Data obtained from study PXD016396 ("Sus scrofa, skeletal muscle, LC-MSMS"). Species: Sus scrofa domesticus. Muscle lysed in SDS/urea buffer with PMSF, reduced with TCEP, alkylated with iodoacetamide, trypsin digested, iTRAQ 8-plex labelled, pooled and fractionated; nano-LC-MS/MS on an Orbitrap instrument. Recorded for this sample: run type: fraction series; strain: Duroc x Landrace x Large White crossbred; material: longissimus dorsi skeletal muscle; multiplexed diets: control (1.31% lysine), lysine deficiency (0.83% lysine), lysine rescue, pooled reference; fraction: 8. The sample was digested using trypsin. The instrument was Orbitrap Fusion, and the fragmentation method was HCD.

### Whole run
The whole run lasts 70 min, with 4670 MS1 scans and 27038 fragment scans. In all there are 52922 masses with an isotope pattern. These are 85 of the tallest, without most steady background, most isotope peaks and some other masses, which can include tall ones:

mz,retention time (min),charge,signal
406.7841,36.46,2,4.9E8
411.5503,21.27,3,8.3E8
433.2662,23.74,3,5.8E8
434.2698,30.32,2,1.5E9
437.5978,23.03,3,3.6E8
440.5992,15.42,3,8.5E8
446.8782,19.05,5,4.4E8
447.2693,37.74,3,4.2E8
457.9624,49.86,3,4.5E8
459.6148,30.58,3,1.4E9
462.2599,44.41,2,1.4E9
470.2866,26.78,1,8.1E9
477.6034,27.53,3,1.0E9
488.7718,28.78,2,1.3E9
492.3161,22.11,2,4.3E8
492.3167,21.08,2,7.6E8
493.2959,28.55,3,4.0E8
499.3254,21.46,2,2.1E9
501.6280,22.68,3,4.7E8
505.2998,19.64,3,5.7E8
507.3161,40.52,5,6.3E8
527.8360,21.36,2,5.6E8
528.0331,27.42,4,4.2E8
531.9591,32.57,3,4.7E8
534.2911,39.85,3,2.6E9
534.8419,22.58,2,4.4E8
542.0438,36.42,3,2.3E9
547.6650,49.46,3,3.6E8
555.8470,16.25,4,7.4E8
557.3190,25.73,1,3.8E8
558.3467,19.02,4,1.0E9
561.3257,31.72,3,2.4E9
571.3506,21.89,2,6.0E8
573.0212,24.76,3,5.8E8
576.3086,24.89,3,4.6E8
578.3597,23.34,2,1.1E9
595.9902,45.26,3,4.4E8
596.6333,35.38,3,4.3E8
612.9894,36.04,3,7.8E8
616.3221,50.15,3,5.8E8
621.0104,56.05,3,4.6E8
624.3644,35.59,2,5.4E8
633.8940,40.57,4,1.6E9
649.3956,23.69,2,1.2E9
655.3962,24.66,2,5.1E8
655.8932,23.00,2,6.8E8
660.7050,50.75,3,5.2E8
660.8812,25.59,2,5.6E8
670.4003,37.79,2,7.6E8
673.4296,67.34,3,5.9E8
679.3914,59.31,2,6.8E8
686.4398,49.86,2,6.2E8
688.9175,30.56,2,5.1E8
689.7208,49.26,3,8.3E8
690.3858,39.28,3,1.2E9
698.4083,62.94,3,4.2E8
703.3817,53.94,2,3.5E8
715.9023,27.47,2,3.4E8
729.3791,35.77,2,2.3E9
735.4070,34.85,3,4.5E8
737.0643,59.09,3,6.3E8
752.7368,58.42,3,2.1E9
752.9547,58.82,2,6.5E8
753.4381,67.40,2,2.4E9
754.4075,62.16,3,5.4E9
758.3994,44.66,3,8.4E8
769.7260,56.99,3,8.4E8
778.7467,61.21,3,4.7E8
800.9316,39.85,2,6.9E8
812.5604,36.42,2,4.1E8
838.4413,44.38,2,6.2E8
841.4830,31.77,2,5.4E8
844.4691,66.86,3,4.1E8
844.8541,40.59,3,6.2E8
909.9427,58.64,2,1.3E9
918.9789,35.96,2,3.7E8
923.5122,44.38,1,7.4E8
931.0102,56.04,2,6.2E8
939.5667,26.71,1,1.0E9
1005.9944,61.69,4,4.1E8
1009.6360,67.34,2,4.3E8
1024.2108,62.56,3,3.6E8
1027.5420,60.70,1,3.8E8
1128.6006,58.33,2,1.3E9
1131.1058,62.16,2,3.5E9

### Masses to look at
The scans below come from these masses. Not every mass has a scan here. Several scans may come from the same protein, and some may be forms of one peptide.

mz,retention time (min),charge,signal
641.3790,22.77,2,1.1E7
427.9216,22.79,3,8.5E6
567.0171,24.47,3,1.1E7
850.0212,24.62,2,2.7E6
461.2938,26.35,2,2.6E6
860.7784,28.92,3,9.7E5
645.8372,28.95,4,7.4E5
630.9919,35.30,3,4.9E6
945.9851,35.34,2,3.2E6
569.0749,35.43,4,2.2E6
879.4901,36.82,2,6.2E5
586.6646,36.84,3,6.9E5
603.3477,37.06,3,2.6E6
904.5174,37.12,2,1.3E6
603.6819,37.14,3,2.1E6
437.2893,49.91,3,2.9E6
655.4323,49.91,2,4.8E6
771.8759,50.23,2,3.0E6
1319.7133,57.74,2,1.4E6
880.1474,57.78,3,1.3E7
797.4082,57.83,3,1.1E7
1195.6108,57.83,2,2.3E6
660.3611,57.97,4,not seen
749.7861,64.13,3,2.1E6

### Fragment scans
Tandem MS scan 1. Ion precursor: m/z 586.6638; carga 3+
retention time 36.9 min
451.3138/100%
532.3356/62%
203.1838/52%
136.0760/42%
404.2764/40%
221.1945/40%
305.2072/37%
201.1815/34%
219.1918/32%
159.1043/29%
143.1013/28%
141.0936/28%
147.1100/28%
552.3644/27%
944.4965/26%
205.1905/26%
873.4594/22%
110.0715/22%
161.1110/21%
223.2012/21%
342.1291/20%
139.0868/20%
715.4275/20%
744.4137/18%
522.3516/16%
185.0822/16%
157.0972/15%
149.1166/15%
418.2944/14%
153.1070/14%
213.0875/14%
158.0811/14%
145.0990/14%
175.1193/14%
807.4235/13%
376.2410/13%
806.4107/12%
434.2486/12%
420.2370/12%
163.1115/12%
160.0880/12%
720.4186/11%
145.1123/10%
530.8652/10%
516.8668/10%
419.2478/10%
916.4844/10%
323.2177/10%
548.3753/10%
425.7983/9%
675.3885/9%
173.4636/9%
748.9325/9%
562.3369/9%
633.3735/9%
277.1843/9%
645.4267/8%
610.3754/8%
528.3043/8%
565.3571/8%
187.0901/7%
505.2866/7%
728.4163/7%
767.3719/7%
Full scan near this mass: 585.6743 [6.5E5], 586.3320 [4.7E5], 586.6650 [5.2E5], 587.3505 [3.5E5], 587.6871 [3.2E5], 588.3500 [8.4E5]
Peptide candidates: {"(+304.21)-VQPDEAVYTK(+304.21)": "very strong"}
Fragment matches: 451.3138 y1 +K(+304.21), 552.3644 y2 +T, 715.4275 y3 +Y, 404.2764 b1 +(+304.21)-V, 532.3356 b2 +Q, 744.4137 b4 +PD, 873.4594 b5 +E, 944.4965 b6 +A, 342.1291 int(PDE), 136.0760 imm. Y

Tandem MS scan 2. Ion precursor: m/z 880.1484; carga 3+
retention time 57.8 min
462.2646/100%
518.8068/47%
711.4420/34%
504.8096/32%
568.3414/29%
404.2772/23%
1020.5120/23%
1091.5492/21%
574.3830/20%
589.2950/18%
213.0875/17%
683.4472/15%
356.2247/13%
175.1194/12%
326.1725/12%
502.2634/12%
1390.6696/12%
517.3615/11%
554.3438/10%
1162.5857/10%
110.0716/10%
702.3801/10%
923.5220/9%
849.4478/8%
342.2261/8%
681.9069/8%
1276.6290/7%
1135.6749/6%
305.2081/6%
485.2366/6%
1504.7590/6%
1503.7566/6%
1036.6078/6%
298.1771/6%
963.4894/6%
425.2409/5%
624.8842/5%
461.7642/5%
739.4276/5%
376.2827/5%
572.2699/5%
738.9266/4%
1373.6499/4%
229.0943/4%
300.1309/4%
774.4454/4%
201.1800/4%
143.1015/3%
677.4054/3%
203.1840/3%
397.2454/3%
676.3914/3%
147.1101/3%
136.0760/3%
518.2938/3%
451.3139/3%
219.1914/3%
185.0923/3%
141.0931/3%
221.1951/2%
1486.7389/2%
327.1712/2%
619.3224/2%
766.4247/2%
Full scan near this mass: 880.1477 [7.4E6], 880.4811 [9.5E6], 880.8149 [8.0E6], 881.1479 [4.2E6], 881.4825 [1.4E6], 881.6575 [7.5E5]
Peptide candidates: {"(+304.21)-VIGHPDIVINNAAGNFISPTER": "very strong"}
Fragment matches: 175.1194 y1 +R, 502.2634 y4 +PTE, 589.2950 y5 +S, 702.3801 y6 +I, 849.4478 y7 +F, 963.4894 y8 +N, 1020.5120 y9 +G, 1091.5492 y10 +A, 1162.5857 y11 +A, 1276.6290 y12 +N, 1390.6696 y13 +N, 1503.7566 y14 +I, 404.2772 b1 +(+304.21)-V, 517.3615 b2 +I, 574.3830 b3 +G, 711.4420 b4 +H, 356.2247 b4++, 923.5220 b6 +PD, 462.2646 b6++, 1036.6078 b7 +I, 518.8068 b7++, 1135.6749 b8 +V, 568.3414 b8++, 624.8842 b9++ +I, 681.9069 b10++ +N, 738.9266 b11++ +N, 774.4454 b12++ +A, 485.2366 y4-NH3, 572.2699 y5-NH3, 1373.6499 y13-NH3, 1486.7389 y14-NH3, 376.2827 a1, 683.4472 a4, 185.0923 int(SP), 213.0875 int(PD), 229.0943 int(NN), 298.1771 int(ISP), 300.1309 int(NNA), 326.1725 int(PDI), 425.2409 int(PDIV), 110.0716 imm. H, 739.4276 b11++ isotope, 1504.7590 y14 isotope

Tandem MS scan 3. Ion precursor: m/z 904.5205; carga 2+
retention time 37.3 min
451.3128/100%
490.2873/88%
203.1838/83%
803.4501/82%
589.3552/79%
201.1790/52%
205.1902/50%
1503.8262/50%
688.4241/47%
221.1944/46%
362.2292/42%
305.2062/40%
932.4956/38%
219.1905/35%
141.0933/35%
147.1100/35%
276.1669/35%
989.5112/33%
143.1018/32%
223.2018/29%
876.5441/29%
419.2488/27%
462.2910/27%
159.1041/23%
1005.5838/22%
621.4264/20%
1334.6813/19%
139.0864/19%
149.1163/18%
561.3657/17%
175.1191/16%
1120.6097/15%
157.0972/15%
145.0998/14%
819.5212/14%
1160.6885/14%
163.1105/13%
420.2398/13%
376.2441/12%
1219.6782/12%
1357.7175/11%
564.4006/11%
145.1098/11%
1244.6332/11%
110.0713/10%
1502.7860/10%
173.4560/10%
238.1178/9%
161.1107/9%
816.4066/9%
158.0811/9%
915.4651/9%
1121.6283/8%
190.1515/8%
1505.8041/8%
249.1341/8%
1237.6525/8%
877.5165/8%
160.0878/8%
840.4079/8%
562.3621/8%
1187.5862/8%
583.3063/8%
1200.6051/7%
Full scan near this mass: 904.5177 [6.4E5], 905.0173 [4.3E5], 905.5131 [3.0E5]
Peptide candidates: {"(+304.21)-GGAVVDEGPTGIK(+304.21)": "very strong"}
Fragment matches: 451.3128 y1 +K(+304.21), 564.4006 y2 +I, 621.4264 y3 +G, 819.5212 y5 +PT, 876.5441 y6 +G, 1005.5838 y7 +E, 1120.6097 y8 +D, 1219.6782 y9 +V, 362.2292 b1 +(+304.21)-G, 419.2488 b2 +G, 490.2873 b3 +A, 589.3552 b4 +V, 688.4241 b5 +V, 803.4501 b6 +D, 932.4956 b7 +E, 989.5112 b8 +G, 1244.6332 b11 +PTG, 1357.7175 b12 +I, 462.2910 a3, 561.3657 a4

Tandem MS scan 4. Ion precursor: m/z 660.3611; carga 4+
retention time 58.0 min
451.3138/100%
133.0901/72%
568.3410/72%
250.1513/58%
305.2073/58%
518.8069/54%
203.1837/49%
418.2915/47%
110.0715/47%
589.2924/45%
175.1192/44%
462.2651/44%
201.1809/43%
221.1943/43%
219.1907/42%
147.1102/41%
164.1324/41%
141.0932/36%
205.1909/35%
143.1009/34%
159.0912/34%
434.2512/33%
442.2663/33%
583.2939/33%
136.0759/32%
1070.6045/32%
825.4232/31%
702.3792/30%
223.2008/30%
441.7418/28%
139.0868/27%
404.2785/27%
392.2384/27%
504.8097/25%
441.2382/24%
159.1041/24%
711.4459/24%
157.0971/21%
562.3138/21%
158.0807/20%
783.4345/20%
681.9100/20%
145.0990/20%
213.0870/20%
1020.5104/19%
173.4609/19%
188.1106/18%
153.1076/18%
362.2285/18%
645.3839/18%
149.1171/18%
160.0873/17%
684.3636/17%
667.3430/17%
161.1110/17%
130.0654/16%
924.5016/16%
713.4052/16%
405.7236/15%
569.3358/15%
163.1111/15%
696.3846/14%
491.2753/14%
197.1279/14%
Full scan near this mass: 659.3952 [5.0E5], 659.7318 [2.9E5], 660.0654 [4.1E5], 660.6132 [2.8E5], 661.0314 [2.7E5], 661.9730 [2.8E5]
The same neutral mass as scan 2, at another charge and at about the same time. The peaks in common include that scan's b6++, b7++, b8++, b10++, y1, y5, y6 and y9.
Peptide candidates: {"(+304.21)-VIGHPDIVINNAAGNFISPTER": "strong"}
Fragment matches: 175.1192 y1 +R, 589.2924 y5, 702.3792 y6 +I, 1020.5104 y9 +GNF, 404.2785 b1 +(+304.21)-V, 711.4459 b4 +IGH, 462.2651 b6++ +PD, 518.8069 b7++ +I, 568.3410 b8++ +V, 681.9100 b10++ +IN, 684.3636 y6-H2O, 110.0715 imm. H

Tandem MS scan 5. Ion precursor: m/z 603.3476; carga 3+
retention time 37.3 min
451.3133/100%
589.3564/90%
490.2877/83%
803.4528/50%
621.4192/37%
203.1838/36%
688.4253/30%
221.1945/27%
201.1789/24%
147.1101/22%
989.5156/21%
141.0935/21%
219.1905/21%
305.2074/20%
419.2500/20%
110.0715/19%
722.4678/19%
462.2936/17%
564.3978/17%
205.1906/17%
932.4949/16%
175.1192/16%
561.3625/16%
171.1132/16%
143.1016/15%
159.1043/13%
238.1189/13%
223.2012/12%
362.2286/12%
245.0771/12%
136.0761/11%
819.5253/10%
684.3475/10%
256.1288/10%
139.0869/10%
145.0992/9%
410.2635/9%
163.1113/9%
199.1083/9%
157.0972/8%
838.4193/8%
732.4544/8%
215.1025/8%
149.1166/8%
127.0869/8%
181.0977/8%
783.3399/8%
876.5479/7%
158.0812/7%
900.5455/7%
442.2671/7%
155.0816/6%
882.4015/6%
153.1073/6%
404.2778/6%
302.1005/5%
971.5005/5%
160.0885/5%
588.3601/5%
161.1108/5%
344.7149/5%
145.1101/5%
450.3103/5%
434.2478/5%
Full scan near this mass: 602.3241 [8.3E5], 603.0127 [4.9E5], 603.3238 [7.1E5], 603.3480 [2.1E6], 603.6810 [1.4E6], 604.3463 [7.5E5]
The same neutral mass as scan 3, in a different charge state and at about the same time. The peaks in common include that scan's b6, b7, b8, y1, y2, y3, y5 and y6.
Peptide candidates: {"(+304.21)-GGAVVDEGPTGIK(+304.21)": "very strong"}
Fragment matches: 451.3133 y1 +K(+304.21), 564.3978 y2 +I, 621.4192 y3 +G, 722.4678 y4 +T, 819.5253 y5 +P, 410.2635 y5++, 876.5479 y6 +G, 362.2286 b1 +(+304.21)-G, 419.2500 b2 +G, 490.2877 b3 +A, 589.3564 b4 +V, 688.4253 b5 +V, 803.4528 b6 +D, 932.4949 b7 +E, 989.5156 b8 +G, 971.5005 b8-H2O, 462.2936 a3, 561.3625 a4, 127.0869 int(GP-CO), 155.0816 int(GP), 171.1132 int(AV), 181.0977 int(PT-H2O), 199.1083 int(PT), 215.1025 int(VD), 238.1189 int(GPT-H2O), 245.0771 int(DE), 256.1288 int(GPT)

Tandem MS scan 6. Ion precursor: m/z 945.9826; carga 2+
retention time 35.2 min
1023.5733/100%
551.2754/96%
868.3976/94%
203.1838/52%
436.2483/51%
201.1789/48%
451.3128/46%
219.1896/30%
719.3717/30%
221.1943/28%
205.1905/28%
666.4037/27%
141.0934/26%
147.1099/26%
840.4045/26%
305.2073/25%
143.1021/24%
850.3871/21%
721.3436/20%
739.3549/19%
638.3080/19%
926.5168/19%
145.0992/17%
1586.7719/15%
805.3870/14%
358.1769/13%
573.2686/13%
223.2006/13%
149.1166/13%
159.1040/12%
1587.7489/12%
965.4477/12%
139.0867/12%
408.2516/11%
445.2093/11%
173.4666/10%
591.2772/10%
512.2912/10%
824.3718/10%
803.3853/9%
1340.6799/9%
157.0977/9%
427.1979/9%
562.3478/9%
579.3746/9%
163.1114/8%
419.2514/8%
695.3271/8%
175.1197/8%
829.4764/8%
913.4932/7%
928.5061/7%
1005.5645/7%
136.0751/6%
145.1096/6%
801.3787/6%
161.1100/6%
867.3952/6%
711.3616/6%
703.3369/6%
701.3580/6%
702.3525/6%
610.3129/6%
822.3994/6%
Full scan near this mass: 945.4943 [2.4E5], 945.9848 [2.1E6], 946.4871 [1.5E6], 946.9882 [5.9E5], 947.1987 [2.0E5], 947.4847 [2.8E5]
Peptide candidates: {"(+304.21)-MDSTEPPYSQK(+304.21)": "very strong"}
Fragment matches: 451.3128 y1 +K(+304.21), 579.3746 y2 +Q, 666.4037 y3 +S, 829.4764 y4 +Y, 926.5168 y5 +P, 1023.5733 y6 +P, 512.2912 y6++, 1340.6799 y9 +STE, 436.2483 b1 +(+304.21)-M, 551.2754 b2 +D, 638.3080 b3 +S, 739.3549 b4 +T, 868.3976 b5 +E, 965.4477 b6 +P, 562.3478 y2-NH3, 1005.5645 y6-H2O, 721.3436 b4-H2O, 850.3871 b5-H2O, 408.2516 a1, 610.3129 a3, 711.3616 a4, 840.4045 a5, 136.0751 imm. Y

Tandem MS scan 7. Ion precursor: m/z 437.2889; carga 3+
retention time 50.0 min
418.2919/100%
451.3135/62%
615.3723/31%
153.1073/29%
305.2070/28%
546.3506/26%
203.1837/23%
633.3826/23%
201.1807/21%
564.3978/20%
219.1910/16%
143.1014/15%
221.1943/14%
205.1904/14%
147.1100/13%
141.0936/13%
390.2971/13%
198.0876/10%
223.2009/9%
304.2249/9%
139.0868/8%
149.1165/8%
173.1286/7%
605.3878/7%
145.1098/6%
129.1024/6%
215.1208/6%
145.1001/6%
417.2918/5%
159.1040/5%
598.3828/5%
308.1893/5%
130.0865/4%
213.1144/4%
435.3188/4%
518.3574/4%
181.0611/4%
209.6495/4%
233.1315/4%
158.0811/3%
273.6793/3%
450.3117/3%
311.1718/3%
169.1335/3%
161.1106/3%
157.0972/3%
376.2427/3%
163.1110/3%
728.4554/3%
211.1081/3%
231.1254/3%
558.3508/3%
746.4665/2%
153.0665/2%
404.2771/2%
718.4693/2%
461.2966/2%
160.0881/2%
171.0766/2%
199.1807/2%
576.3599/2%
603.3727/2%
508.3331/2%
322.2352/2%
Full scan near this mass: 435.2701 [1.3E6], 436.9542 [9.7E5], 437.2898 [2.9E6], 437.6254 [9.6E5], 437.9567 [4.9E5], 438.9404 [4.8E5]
Peptide candidates: {"(+304.21)-LAGSLLK(+304.21)": "weak", "(+304.21)-IAGSLLK(+304.21)": "weak"}
Fragment matches (best match): 451.3135 y1 +K(+304.21), 564.3978 y2 +L, 418.2919 b1 +(+304.21)-L, 546.3506 b3 +AG, 633.3826 b4 +S, 746.4665 b5 +L, 615.3723 b4-H2O, 728.4554 b5-H2O, 390.2971 a1, 518.3574 a3, 605.3878 a4, 718.4693 a5

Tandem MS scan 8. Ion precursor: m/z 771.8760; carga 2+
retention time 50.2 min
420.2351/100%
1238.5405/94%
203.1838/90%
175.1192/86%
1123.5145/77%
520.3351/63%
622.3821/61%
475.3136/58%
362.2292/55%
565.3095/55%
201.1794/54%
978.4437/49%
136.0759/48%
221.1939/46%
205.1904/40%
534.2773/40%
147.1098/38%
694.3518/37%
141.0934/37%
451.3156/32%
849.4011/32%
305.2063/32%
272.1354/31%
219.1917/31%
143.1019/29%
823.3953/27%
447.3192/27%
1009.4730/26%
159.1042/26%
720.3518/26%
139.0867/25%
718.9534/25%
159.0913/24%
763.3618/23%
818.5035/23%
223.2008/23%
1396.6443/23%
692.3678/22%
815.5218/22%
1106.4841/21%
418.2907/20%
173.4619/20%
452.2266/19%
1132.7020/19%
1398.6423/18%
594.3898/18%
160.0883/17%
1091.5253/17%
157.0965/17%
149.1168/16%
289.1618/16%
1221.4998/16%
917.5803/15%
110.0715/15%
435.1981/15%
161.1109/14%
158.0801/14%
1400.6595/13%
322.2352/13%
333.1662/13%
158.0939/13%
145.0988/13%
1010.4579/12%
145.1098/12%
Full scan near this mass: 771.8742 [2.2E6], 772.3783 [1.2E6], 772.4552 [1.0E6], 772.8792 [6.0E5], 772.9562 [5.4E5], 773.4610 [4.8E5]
Peptide candidates: {"(+304.21)-DNWEELYNR": "very strong"}
Fragment matches: 175.1192 y1 +R, 289.1618 y2 +N, 452.2266 y3 +Y, 565.3095 y4 +L, 694.3518 y5 +E, 823.3953 y6 +E, 1009.4730 y7 +W, 1123.5145 y8 +N, 420.2351 b1 +(+304.21)-D, 534.2773 b2 +N, 720.3518 b3 +W, 849.4011 b4 +E, 978.4437 b5 +E, 1091.5253 b6 +L, 158.0939 y1-NH3, 272.1354 y2-NH3, 435.1981 y3-NH3, 1106.4841 y8-NH3, 692.3678 a3, 763.3618 precursor-NH3++, 136.0759 imm. Y, 159.0913 imm. W

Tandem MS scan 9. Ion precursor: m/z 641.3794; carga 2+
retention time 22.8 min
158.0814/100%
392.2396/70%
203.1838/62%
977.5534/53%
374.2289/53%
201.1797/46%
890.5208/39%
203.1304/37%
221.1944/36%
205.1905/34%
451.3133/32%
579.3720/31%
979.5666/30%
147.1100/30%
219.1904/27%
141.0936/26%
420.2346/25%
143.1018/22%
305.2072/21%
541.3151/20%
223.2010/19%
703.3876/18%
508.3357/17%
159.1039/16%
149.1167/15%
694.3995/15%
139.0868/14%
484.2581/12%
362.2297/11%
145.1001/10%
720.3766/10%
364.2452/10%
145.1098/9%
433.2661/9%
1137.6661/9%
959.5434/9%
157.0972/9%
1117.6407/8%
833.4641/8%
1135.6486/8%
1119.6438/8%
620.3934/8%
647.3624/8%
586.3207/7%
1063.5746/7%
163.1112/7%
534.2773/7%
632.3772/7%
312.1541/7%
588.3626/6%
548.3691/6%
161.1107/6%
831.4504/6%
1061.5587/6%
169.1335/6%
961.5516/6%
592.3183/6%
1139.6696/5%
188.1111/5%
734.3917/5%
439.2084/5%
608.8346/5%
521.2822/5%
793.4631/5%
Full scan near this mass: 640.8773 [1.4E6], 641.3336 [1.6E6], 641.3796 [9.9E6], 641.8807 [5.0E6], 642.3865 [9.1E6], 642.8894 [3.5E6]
Peptide candidates: {"(+304.21)-SPVDAGK(+304.21)": "very strong"}
Fragment matches: 451.3133 y1 +K(+304.21), 508.3357 y2 +G, 579.3720 y3 +A, 694.3995 y4 +D, 793.4631 y5 +V, 890.5208 y6 +P, 392.2396 b1 +(+304.21)-S, 588.3626 b3 +PV, 703.3876 b4 +D, 831.4504 b6 +AG, 364.2452 a1, 632.3772 precursor-H2O++, 312.1541 int(PVD)

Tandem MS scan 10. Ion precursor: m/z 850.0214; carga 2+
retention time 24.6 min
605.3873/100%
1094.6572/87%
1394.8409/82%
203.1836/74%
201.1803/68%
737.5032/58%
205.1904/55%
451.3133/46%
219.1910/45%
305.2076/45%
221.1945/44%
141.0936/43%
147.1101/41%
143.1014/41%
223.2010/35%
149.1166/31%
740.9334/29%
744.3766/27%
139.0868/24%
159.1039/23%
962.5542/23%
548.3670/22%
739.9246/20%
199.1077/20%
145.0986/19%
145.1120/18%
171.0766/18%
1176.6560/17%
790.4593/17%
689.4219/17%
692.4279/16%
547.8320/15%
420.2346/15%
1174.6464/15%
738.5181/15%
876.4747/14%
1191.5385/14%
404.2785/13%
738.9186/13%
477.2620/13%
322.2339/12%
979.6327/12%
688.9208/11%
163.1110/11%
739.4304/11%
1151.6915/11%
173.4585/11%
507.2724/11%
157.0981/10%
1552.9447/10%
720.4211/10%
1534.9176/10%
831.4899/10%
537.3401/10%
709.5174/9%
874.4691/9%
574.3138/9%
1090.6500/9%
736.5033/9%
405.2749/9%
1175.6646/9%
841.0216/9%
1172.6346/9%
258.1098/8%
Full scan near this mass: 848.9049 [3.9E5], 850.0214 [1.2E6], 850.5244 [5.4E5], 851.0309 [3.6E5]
Peptide candidates: {"(+304.21)-K(+304.21)LEDGPK(+304.21)": "strong"}
Fragment matches: 451.3133 y1 +K(+304.21), 548.3670 y2 +P, 605.3873 y3 +G, 720.4211 y4 +D, 737.5032 b1 +(+304.21)-K(+304.21), 979.6327 b3 +LE, 1094.6572 b4 +D, 547.8320 b4++, 1151.6915 b5 +G, 709.5174 a1, 841.0216 precursor-H2O++, 305.2076 tag ion

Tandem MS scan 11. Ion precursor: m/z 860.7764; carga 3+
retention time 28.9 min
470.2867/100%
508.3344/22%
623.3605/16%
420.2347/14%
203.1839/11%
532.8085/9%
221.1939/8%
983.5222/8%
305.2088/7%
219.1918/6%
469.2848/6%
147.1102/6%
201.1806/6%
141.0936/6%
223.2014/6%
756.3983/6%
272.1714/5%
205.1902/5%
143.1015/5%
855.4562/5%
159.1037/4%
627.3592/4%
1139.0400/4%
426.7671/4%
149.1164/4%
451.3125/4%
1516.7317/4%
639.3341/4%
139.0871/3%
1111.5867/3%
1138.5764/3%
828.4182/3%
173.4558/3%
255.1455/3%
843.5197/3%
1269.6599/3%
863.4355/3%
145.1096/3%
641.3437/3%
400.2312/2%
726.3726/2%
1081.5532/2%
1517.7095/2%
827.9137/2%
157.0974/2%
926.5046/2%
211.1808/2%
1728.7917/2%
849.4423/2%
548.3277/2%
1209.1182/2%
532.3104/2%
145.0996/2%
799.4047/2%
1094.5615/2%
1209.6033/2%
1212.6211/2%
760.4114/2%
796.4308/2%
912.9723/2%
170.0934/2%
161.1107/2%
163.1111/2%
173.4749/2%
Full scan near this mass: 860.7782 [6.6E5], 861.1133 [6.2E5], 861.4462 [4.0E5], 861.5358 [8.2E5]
Peptide candidates: {"(+304.21)-DK(+304.21)PDSC(+57.02)GTQGAVEQVQPR": "very strong"}
Fragment matches: 272.1714 y2 +PR, 400.2312 y3 +Q, 627.3592 y5 +QV, 756.3983 y6 +E, 855.4562 y7 +V, 926.5046 y8 +A, 983.5222 y9 +G, 1111.5867 y10 +Q, 1212.6211 y11 +T, 1269.6599 y12 +G, 1516.7317 y14 +SC(+57.02), 1728.7917 y16 +PD, 420.2347 b1 +(+304.21)-D, 426.7671 b2++ +K(+304.21), 532.8085 b4++ +PD, 799.4047 b9++, 827.9137 b10++ +G, 863.4355 b11++ +A, 912.9723 b12++ +V, 255.1455 y2-NH3, 1094.5615 y10-NH3, 726.3726 b8-H2O++, 828.4182 b10++ isotope

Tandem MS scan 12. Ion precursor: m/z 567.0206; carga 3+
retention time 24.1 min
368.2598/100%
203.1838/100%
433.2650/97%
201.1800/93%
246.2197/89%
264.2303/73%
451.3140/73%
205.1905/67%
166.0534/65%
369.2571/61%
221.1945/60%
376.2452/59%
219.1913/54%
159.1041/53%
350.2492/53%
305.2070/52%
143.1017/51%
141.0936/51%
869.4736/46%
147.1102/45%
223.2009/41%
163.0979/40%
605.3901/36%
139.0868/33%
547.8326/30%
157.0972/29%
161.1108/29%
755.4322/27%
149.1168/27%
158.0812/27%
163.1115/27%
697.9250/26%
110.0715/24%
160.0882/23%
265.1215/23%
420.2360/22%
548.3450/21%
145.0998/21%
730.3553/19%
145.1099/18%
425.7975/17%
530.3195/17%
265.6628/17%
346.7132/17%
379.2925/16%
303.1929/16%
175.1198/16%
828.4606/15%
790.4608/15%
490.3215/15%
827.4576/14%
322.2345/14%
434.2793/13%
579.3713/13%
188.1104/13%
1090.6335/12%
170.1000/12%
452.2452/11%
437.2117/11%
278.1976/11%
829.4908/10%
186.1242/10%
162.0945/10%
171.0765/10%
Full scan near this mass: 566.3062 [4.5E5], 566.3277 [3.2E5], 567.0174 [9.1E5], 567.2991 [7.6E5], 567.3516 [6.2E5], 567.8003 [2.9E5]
The same neutral mass as scan 10, at another charge. Recurring here: that scan's b4++, y1 and y3.
Peptide candidates: {"(+304.21)-K(+304.21)LEDGPK(+304.21)": "strong"}
Fragment matches: 451.3140 y1 +K(+304.21), 605.3901 y3 +GP, 303.1929 y3++, 369.2571 b1++ +(+304.21)-K(+304.21), 425.7975 b2++ +L, 490.3215 b3++ +E, 547.8326 b4++ +D

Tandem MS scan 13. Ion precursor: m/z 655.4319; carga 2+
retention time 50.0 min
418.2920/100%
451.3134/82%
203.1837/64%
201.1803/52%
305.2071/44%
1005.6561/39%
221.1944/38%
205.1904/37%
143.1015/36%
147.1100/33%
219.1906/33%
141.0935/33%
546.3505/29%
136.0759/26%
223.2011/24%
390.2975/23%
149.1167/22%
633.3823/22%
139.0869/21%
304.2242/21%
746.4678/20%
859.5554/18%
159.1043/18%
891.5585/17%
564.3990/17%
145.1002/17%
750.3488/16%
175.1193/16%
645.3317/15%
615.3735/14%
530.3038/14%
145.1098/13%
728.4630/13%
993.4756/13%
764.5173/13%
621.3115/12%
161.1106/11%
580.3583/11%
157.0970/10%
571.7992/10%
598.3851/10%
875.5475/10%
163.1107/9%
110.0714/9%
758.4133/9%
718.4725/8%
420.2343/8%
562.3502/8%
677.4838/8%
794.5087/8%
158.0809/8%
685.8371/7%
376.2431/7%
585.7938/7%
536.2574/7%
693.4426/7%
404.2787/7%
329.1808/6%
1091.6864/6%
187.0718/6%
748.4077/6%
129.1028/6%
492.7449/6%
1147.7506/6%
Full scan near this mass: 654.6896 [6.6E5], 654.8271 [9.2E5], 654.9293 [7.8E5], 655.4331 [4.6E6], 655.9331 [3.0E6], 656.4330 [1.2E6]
Peptide candidates: {"(+304.21)-LAGSLLK(+304.21)": "weak", "(+304.21)-IAGSLLK(+304.21)": "weak"}
Fragment matches (best match): 451.3134 y1 +K(+304.21), 564.3990 y2 +L, 677.4838 y3 +L, 764.5173 y4 +S, 418.2920 b1 +(+304.21)-L, 546.3505 b3 +AG, 633.3823 b4 +S, 746.4678 b5 +L, 859.5554 b6 +L, 875.5475 y6-NH3, 615.3735 b4-H2O, 728.4630 b5-H2O, 390.2975 a1, 718.4725 a5, 329.1808 int(AGSL)

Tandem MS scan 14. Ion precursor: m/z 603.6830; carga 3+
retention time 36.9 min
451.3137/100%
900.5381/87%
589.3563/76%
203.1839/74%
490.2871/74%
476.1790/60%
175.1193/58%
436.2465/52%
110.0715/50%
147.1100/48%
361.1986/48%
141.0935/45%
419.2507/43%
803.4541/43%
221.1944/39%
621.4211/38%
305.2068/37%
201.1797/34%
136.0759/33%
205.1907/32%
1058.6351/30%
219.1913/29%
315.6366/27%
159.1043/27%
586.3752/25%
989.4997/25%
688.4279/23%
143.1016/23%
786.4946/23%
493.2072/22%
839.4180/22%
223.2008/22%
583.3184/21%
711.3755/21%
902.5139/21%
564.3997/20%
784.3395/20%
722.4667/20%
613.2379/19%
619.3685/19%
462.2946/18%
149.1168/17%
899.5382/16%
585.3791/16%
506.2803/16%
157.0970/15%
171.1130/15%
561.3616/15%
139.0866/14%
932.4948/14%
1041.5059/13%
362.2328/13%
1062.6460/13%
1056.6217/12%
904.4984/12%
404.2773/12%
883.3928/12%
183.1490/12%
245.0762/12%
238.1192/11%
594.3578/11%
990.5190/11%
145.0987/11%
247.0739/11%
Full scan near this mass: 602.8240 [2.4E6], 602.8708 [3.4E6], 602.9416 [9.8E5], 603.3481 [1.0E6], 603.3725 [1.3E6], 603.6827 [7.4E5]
Peptide candidates: {"(+304.21)-GGAVVDEGPTGIK(+304.21) via the M+1 peak": "very strong"}
Fragment matches: 451.3137 y1 +K(+304.21), 564.3997 y2 +I, 621.4211 y3 +G, 722.4667 y4 +T, 362.2328 b1 +(+304.21)-G, 419.2507 b2 +G, 490.2871 b3 +A, 589.3563 b4 +V, 688.4279 b5 +V, 803.4541 b6 +D, 932.4948 b7 +E, 462.2946 a3, 561.3616 a4, 904.4984 a7

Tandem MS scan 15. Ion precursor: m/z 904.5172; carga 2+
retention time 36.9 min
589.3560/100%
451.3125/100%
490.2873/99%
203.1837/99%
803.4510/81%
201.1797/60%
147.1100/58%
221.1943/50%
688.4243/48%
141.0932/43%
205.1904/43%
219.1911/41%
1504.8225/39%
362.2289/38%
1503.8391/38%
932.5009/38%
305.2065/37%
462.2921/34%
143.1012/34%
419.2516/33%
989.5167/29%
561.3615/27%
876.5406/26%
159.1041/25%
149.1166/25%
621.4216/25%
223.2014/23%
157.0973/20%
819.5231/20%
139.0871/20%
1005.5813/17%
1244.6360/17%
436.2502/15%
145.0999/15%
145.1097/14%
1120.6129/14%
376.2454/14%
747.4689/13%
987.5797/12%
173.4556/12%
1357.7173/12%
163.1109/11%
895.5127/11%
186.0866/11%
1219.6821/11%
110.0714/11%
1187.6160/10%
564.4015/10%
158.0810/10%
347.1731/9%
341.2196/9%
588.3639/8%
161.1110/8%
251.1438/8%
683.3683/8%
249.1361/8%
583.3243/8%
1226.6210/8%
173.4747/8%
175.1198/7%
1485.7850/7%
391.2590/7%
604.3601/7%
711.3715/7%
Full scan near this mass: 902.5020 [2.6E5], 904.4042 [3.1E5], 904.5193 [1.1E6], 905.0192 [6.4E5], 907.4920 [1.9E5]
Same neutral mass as scan 5, at another charge and at about the same time. Recurring here: that scan's b6, b7, b8, y1, y2, y3, y5 and y6.
Peptide candidates: {"(+304.21)-GGAVVDEGPTGIK(+304.21)": "very strong"}
Fragment matches: 451.3125 y1 +K(+304.21), 564.4015 y2 +I, 621.4216 y3 +G, 819.5231 y5 +PT, 876.5406 y6 +G, 1005.5813 y7 +E, 1120.6129 y8 +D, 1219.6821 y9 +V, 362.2289 b1 +(+304.21)-G, 419.2516 b2 +G, 490.2873 b3 +A, 589.3560 b4 +V, 688.4243 b5 +V, 803.4510 b6 +D, 932.5009 b7 +E, 989.5167 b8 +G, 1187.6160 b10 +PT, 1244.6360 b11 +G, 1357.7173 b12 +I, 987.5797 y7-H2O, 1226.6210 b11-H2O, 391.2590 a2, 462.2921 a3, 561.3615 a4, 895.5127 precursor-H2O++

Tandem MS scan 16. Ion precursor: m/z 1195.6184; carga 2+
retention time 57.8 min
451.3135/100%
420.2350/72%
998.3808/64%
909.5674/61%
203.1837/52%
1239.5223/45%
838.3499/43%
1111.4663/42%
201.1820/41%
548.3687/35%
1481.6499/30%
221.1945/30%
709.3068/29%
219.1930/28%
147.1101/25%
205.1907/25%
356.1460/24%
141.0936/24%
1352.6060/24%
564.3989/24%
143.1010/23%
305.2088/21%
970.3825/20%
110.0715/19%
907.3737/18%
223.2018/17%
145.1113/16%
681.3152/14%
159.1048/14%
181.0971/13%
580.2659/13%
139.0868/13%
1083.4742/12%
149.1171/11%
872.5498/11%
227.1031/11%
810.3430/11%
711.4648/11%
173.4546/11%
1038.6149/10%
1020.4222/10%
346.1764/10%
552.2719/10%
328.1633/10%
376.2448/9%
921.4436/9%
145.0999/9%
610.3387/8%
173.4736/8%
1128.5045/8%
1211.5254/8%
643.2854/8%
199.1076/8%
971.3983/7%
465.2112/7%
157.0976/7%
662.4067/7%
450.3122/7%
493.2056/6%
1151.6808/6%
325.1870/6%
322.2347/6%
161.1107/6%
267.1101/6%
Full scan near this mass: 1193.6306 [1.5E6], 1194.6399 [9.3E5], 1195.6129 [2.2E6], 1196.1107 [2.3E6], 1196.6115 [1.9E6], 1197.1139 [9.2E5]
Peptide candidates: {"(+304.21)-DC(+57.02)EEC(+57.02)IQLEPTFIK(+304.21)": "very strong"}
Fragment matches: 451.3135 y1 +K(+304.21), 564.3989 y2 +I, 711.4648 y3 +F, 909.5674 y5 +PT, 1038.6149 y6 +E, 1151.6808 y7 +L, 420.2350 b1 +(+304.21)-D, 580.2659 b2 +C(+57.02), 709.3068 b3 +E, 838.3499 b4 +E, 998.3808 b5 +C(+57.02), 1111.4663 b6 +I, 1239.5223 b7 +Q, 1352.6060 b8 +L, 1481.6499 b9 +E, 552.2719 a2, 681.3152 a3, 970.3825 a5, 1083.4742 a6, 1211.5254 a7, 181.0971 int(PT-H2O), 199.1076 int(PT), 227.1031 int(EP), 328.1633 int(PTF-H2O), 346.1764 int(PTF), 305.2088 tag ion

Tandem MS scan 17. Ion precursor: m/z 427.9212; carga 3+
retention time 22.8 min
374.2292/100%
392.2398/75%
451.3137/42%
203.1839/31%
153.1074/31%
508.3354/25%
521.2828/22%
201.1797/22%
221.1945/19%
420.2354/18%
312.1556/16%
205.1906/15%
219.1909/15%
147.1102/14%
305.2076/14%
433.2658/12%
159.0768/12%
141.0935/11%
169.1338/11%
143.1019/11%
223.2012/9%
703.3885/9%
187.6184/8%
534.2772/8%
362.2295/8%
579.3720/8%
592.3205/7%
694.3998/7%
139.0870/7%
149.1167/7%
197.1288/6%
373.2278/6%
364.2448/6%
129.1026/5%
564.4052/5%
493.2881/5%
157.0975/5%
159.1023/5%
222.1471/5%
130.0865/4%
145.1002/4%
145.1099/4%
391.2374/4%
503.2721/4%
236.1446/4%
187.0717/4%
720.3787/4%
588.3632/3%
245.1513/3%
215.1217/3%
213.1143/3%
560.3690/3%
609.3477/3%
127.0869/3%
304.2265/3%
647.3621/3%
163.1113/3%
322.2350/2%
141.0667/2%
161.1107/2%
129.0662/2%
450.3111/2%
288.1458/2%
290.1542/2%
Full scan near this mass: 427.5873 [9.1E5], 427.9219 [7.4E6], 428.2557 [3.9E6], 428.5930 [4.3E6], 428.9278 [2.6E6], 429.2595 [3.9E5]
The same neutral mass as scan 9, at another charge and at about the same time. The peaks in common include scan 9's b1, b3, b4, y1, y2, y3 and y4.
Peptide candidates: {"(+304.21)-SPVDAGK(+304.21)": "very strong"}
Fragment matches: 451.3137 y1 +K(+304.21), 508.3354 y2 +G, 579.3720 y3 +A, 694.3998 y4 +D, 392.2398 b1 +(+304.21)-S, 588.3632 b3 +PV, 703.3885 b4 +D, 364.2448 a1, 560.3690 a3, 312.1556 int(PVD), 305.2076 tag ion

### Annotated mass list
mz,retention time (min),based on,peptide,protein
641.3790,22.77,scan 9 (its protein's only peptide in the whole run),(+304.21)-SPVDAGK(+304.21),CMBL (rests on one peptide)
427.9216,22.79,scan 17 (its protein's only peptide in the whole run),(+304.21)-SPVDAGK(+304.21),CMBL (rests on one peptide)
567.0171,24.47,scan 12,(+304.21)-K(+304.21)LEDGPK(+304.21),EEF1A1
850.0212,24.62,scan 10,(+304.21)-K(+304.21)LEDGPK(+304.21),EEF1A1
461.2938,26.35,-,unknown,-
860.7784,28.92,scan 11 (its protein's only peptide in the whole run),(+304.21)-DK(+304.21)PDSC(+57.02)GTQGAVEQVQPR,ALPK3 (rests on one peptide)
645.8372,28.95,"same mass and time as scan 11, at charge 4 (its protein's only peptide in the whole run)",(+304.21)-DK(+304.21)PDSC(+57.02)GTQGAVEQVQPR,ALPK3 (rests on one peptide)
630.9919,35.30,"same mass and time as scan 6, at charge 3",(+304.21)-MDSTEPPYSQK(+304.21),EEF1A1
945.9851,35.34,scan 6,(+304.21)-MDSTEPPYSQK(+304.21),EEF1A1
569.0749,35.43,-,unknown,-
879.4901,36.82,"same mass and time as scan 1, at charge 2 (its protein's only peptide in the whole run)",(+304.21)-VQPDEAVYTK(+304.21),G6PD (rests on one peptide)
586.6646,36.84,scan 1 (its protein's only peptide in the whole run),(+304.21)-VQPDEAVYTK(+304.21),G6PD (rests on one peptide)
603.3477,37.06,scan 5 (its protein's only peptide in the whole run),(+304.21)-GGAVVDEGPTGIK(+304.21),SLC16A3 (rests on one peptide)
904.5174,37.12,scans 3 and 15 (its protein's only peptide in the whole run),(+304.21)-GGAVVDEGPTGIK(+304.21),SLC16A3 (rests on one peptide)
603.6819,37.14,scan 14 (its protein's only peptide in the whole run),(+304.21)-GGAVVDEGPTGIK(+304.21) via the M+1 peak,SLC16A3 (rests on one peptide)
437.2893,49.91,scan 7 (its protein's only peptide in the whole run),(+304.21)-LAGSLLK(+304.21) (I or L uncertain),FITM2 (rests on one peptide)
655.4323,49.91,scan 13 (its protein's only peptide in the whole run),(+304.21)-LAGSLLK(+304.21) (I or L uncertain),FITM2 (rests on one peptide)
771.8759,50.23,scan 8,(+304.21)-DNWEELYNR,NPEPPS
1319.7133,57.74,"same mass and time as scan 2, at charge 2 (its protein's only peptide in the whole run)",(+304.21)-VIGHPDIVINNAAGNFISPTER,DECR1 (rests on one peptide)
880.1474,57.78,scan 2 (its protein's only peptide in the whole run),(+304.21)-VIGHPDIVINNAAGNFISPTER,DECR1 (rests on one peptide)
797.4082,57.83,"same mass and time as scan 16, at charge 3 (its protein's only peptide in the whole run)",(+304.21)-DC(+57.02)EEC(+57.02)IQLEPTFIK(+304.21),STIP1 (rests on one peptide)
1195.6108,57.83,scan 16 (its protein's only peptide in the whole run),(+304.21)-DC(+57.02)EEC(+57.02)IQLEPTFIK(+304.21),STIP1 (rests on one peptide)
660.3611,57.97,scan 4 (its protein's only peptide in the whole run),(+304.21)-VIGHPDIVINNAAGNFISPTER,DECR1 (rests on one peptide)
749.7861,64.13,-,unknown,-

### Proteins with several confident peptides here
- Scans 6, 10 and 12: 2 peptides of Eukaryotic translation elongation factor 1 alpha 1 (EEF1A1, A0A4X1TYQ5). These scans cover residues 195-205 and 426-432 of its 502 residues.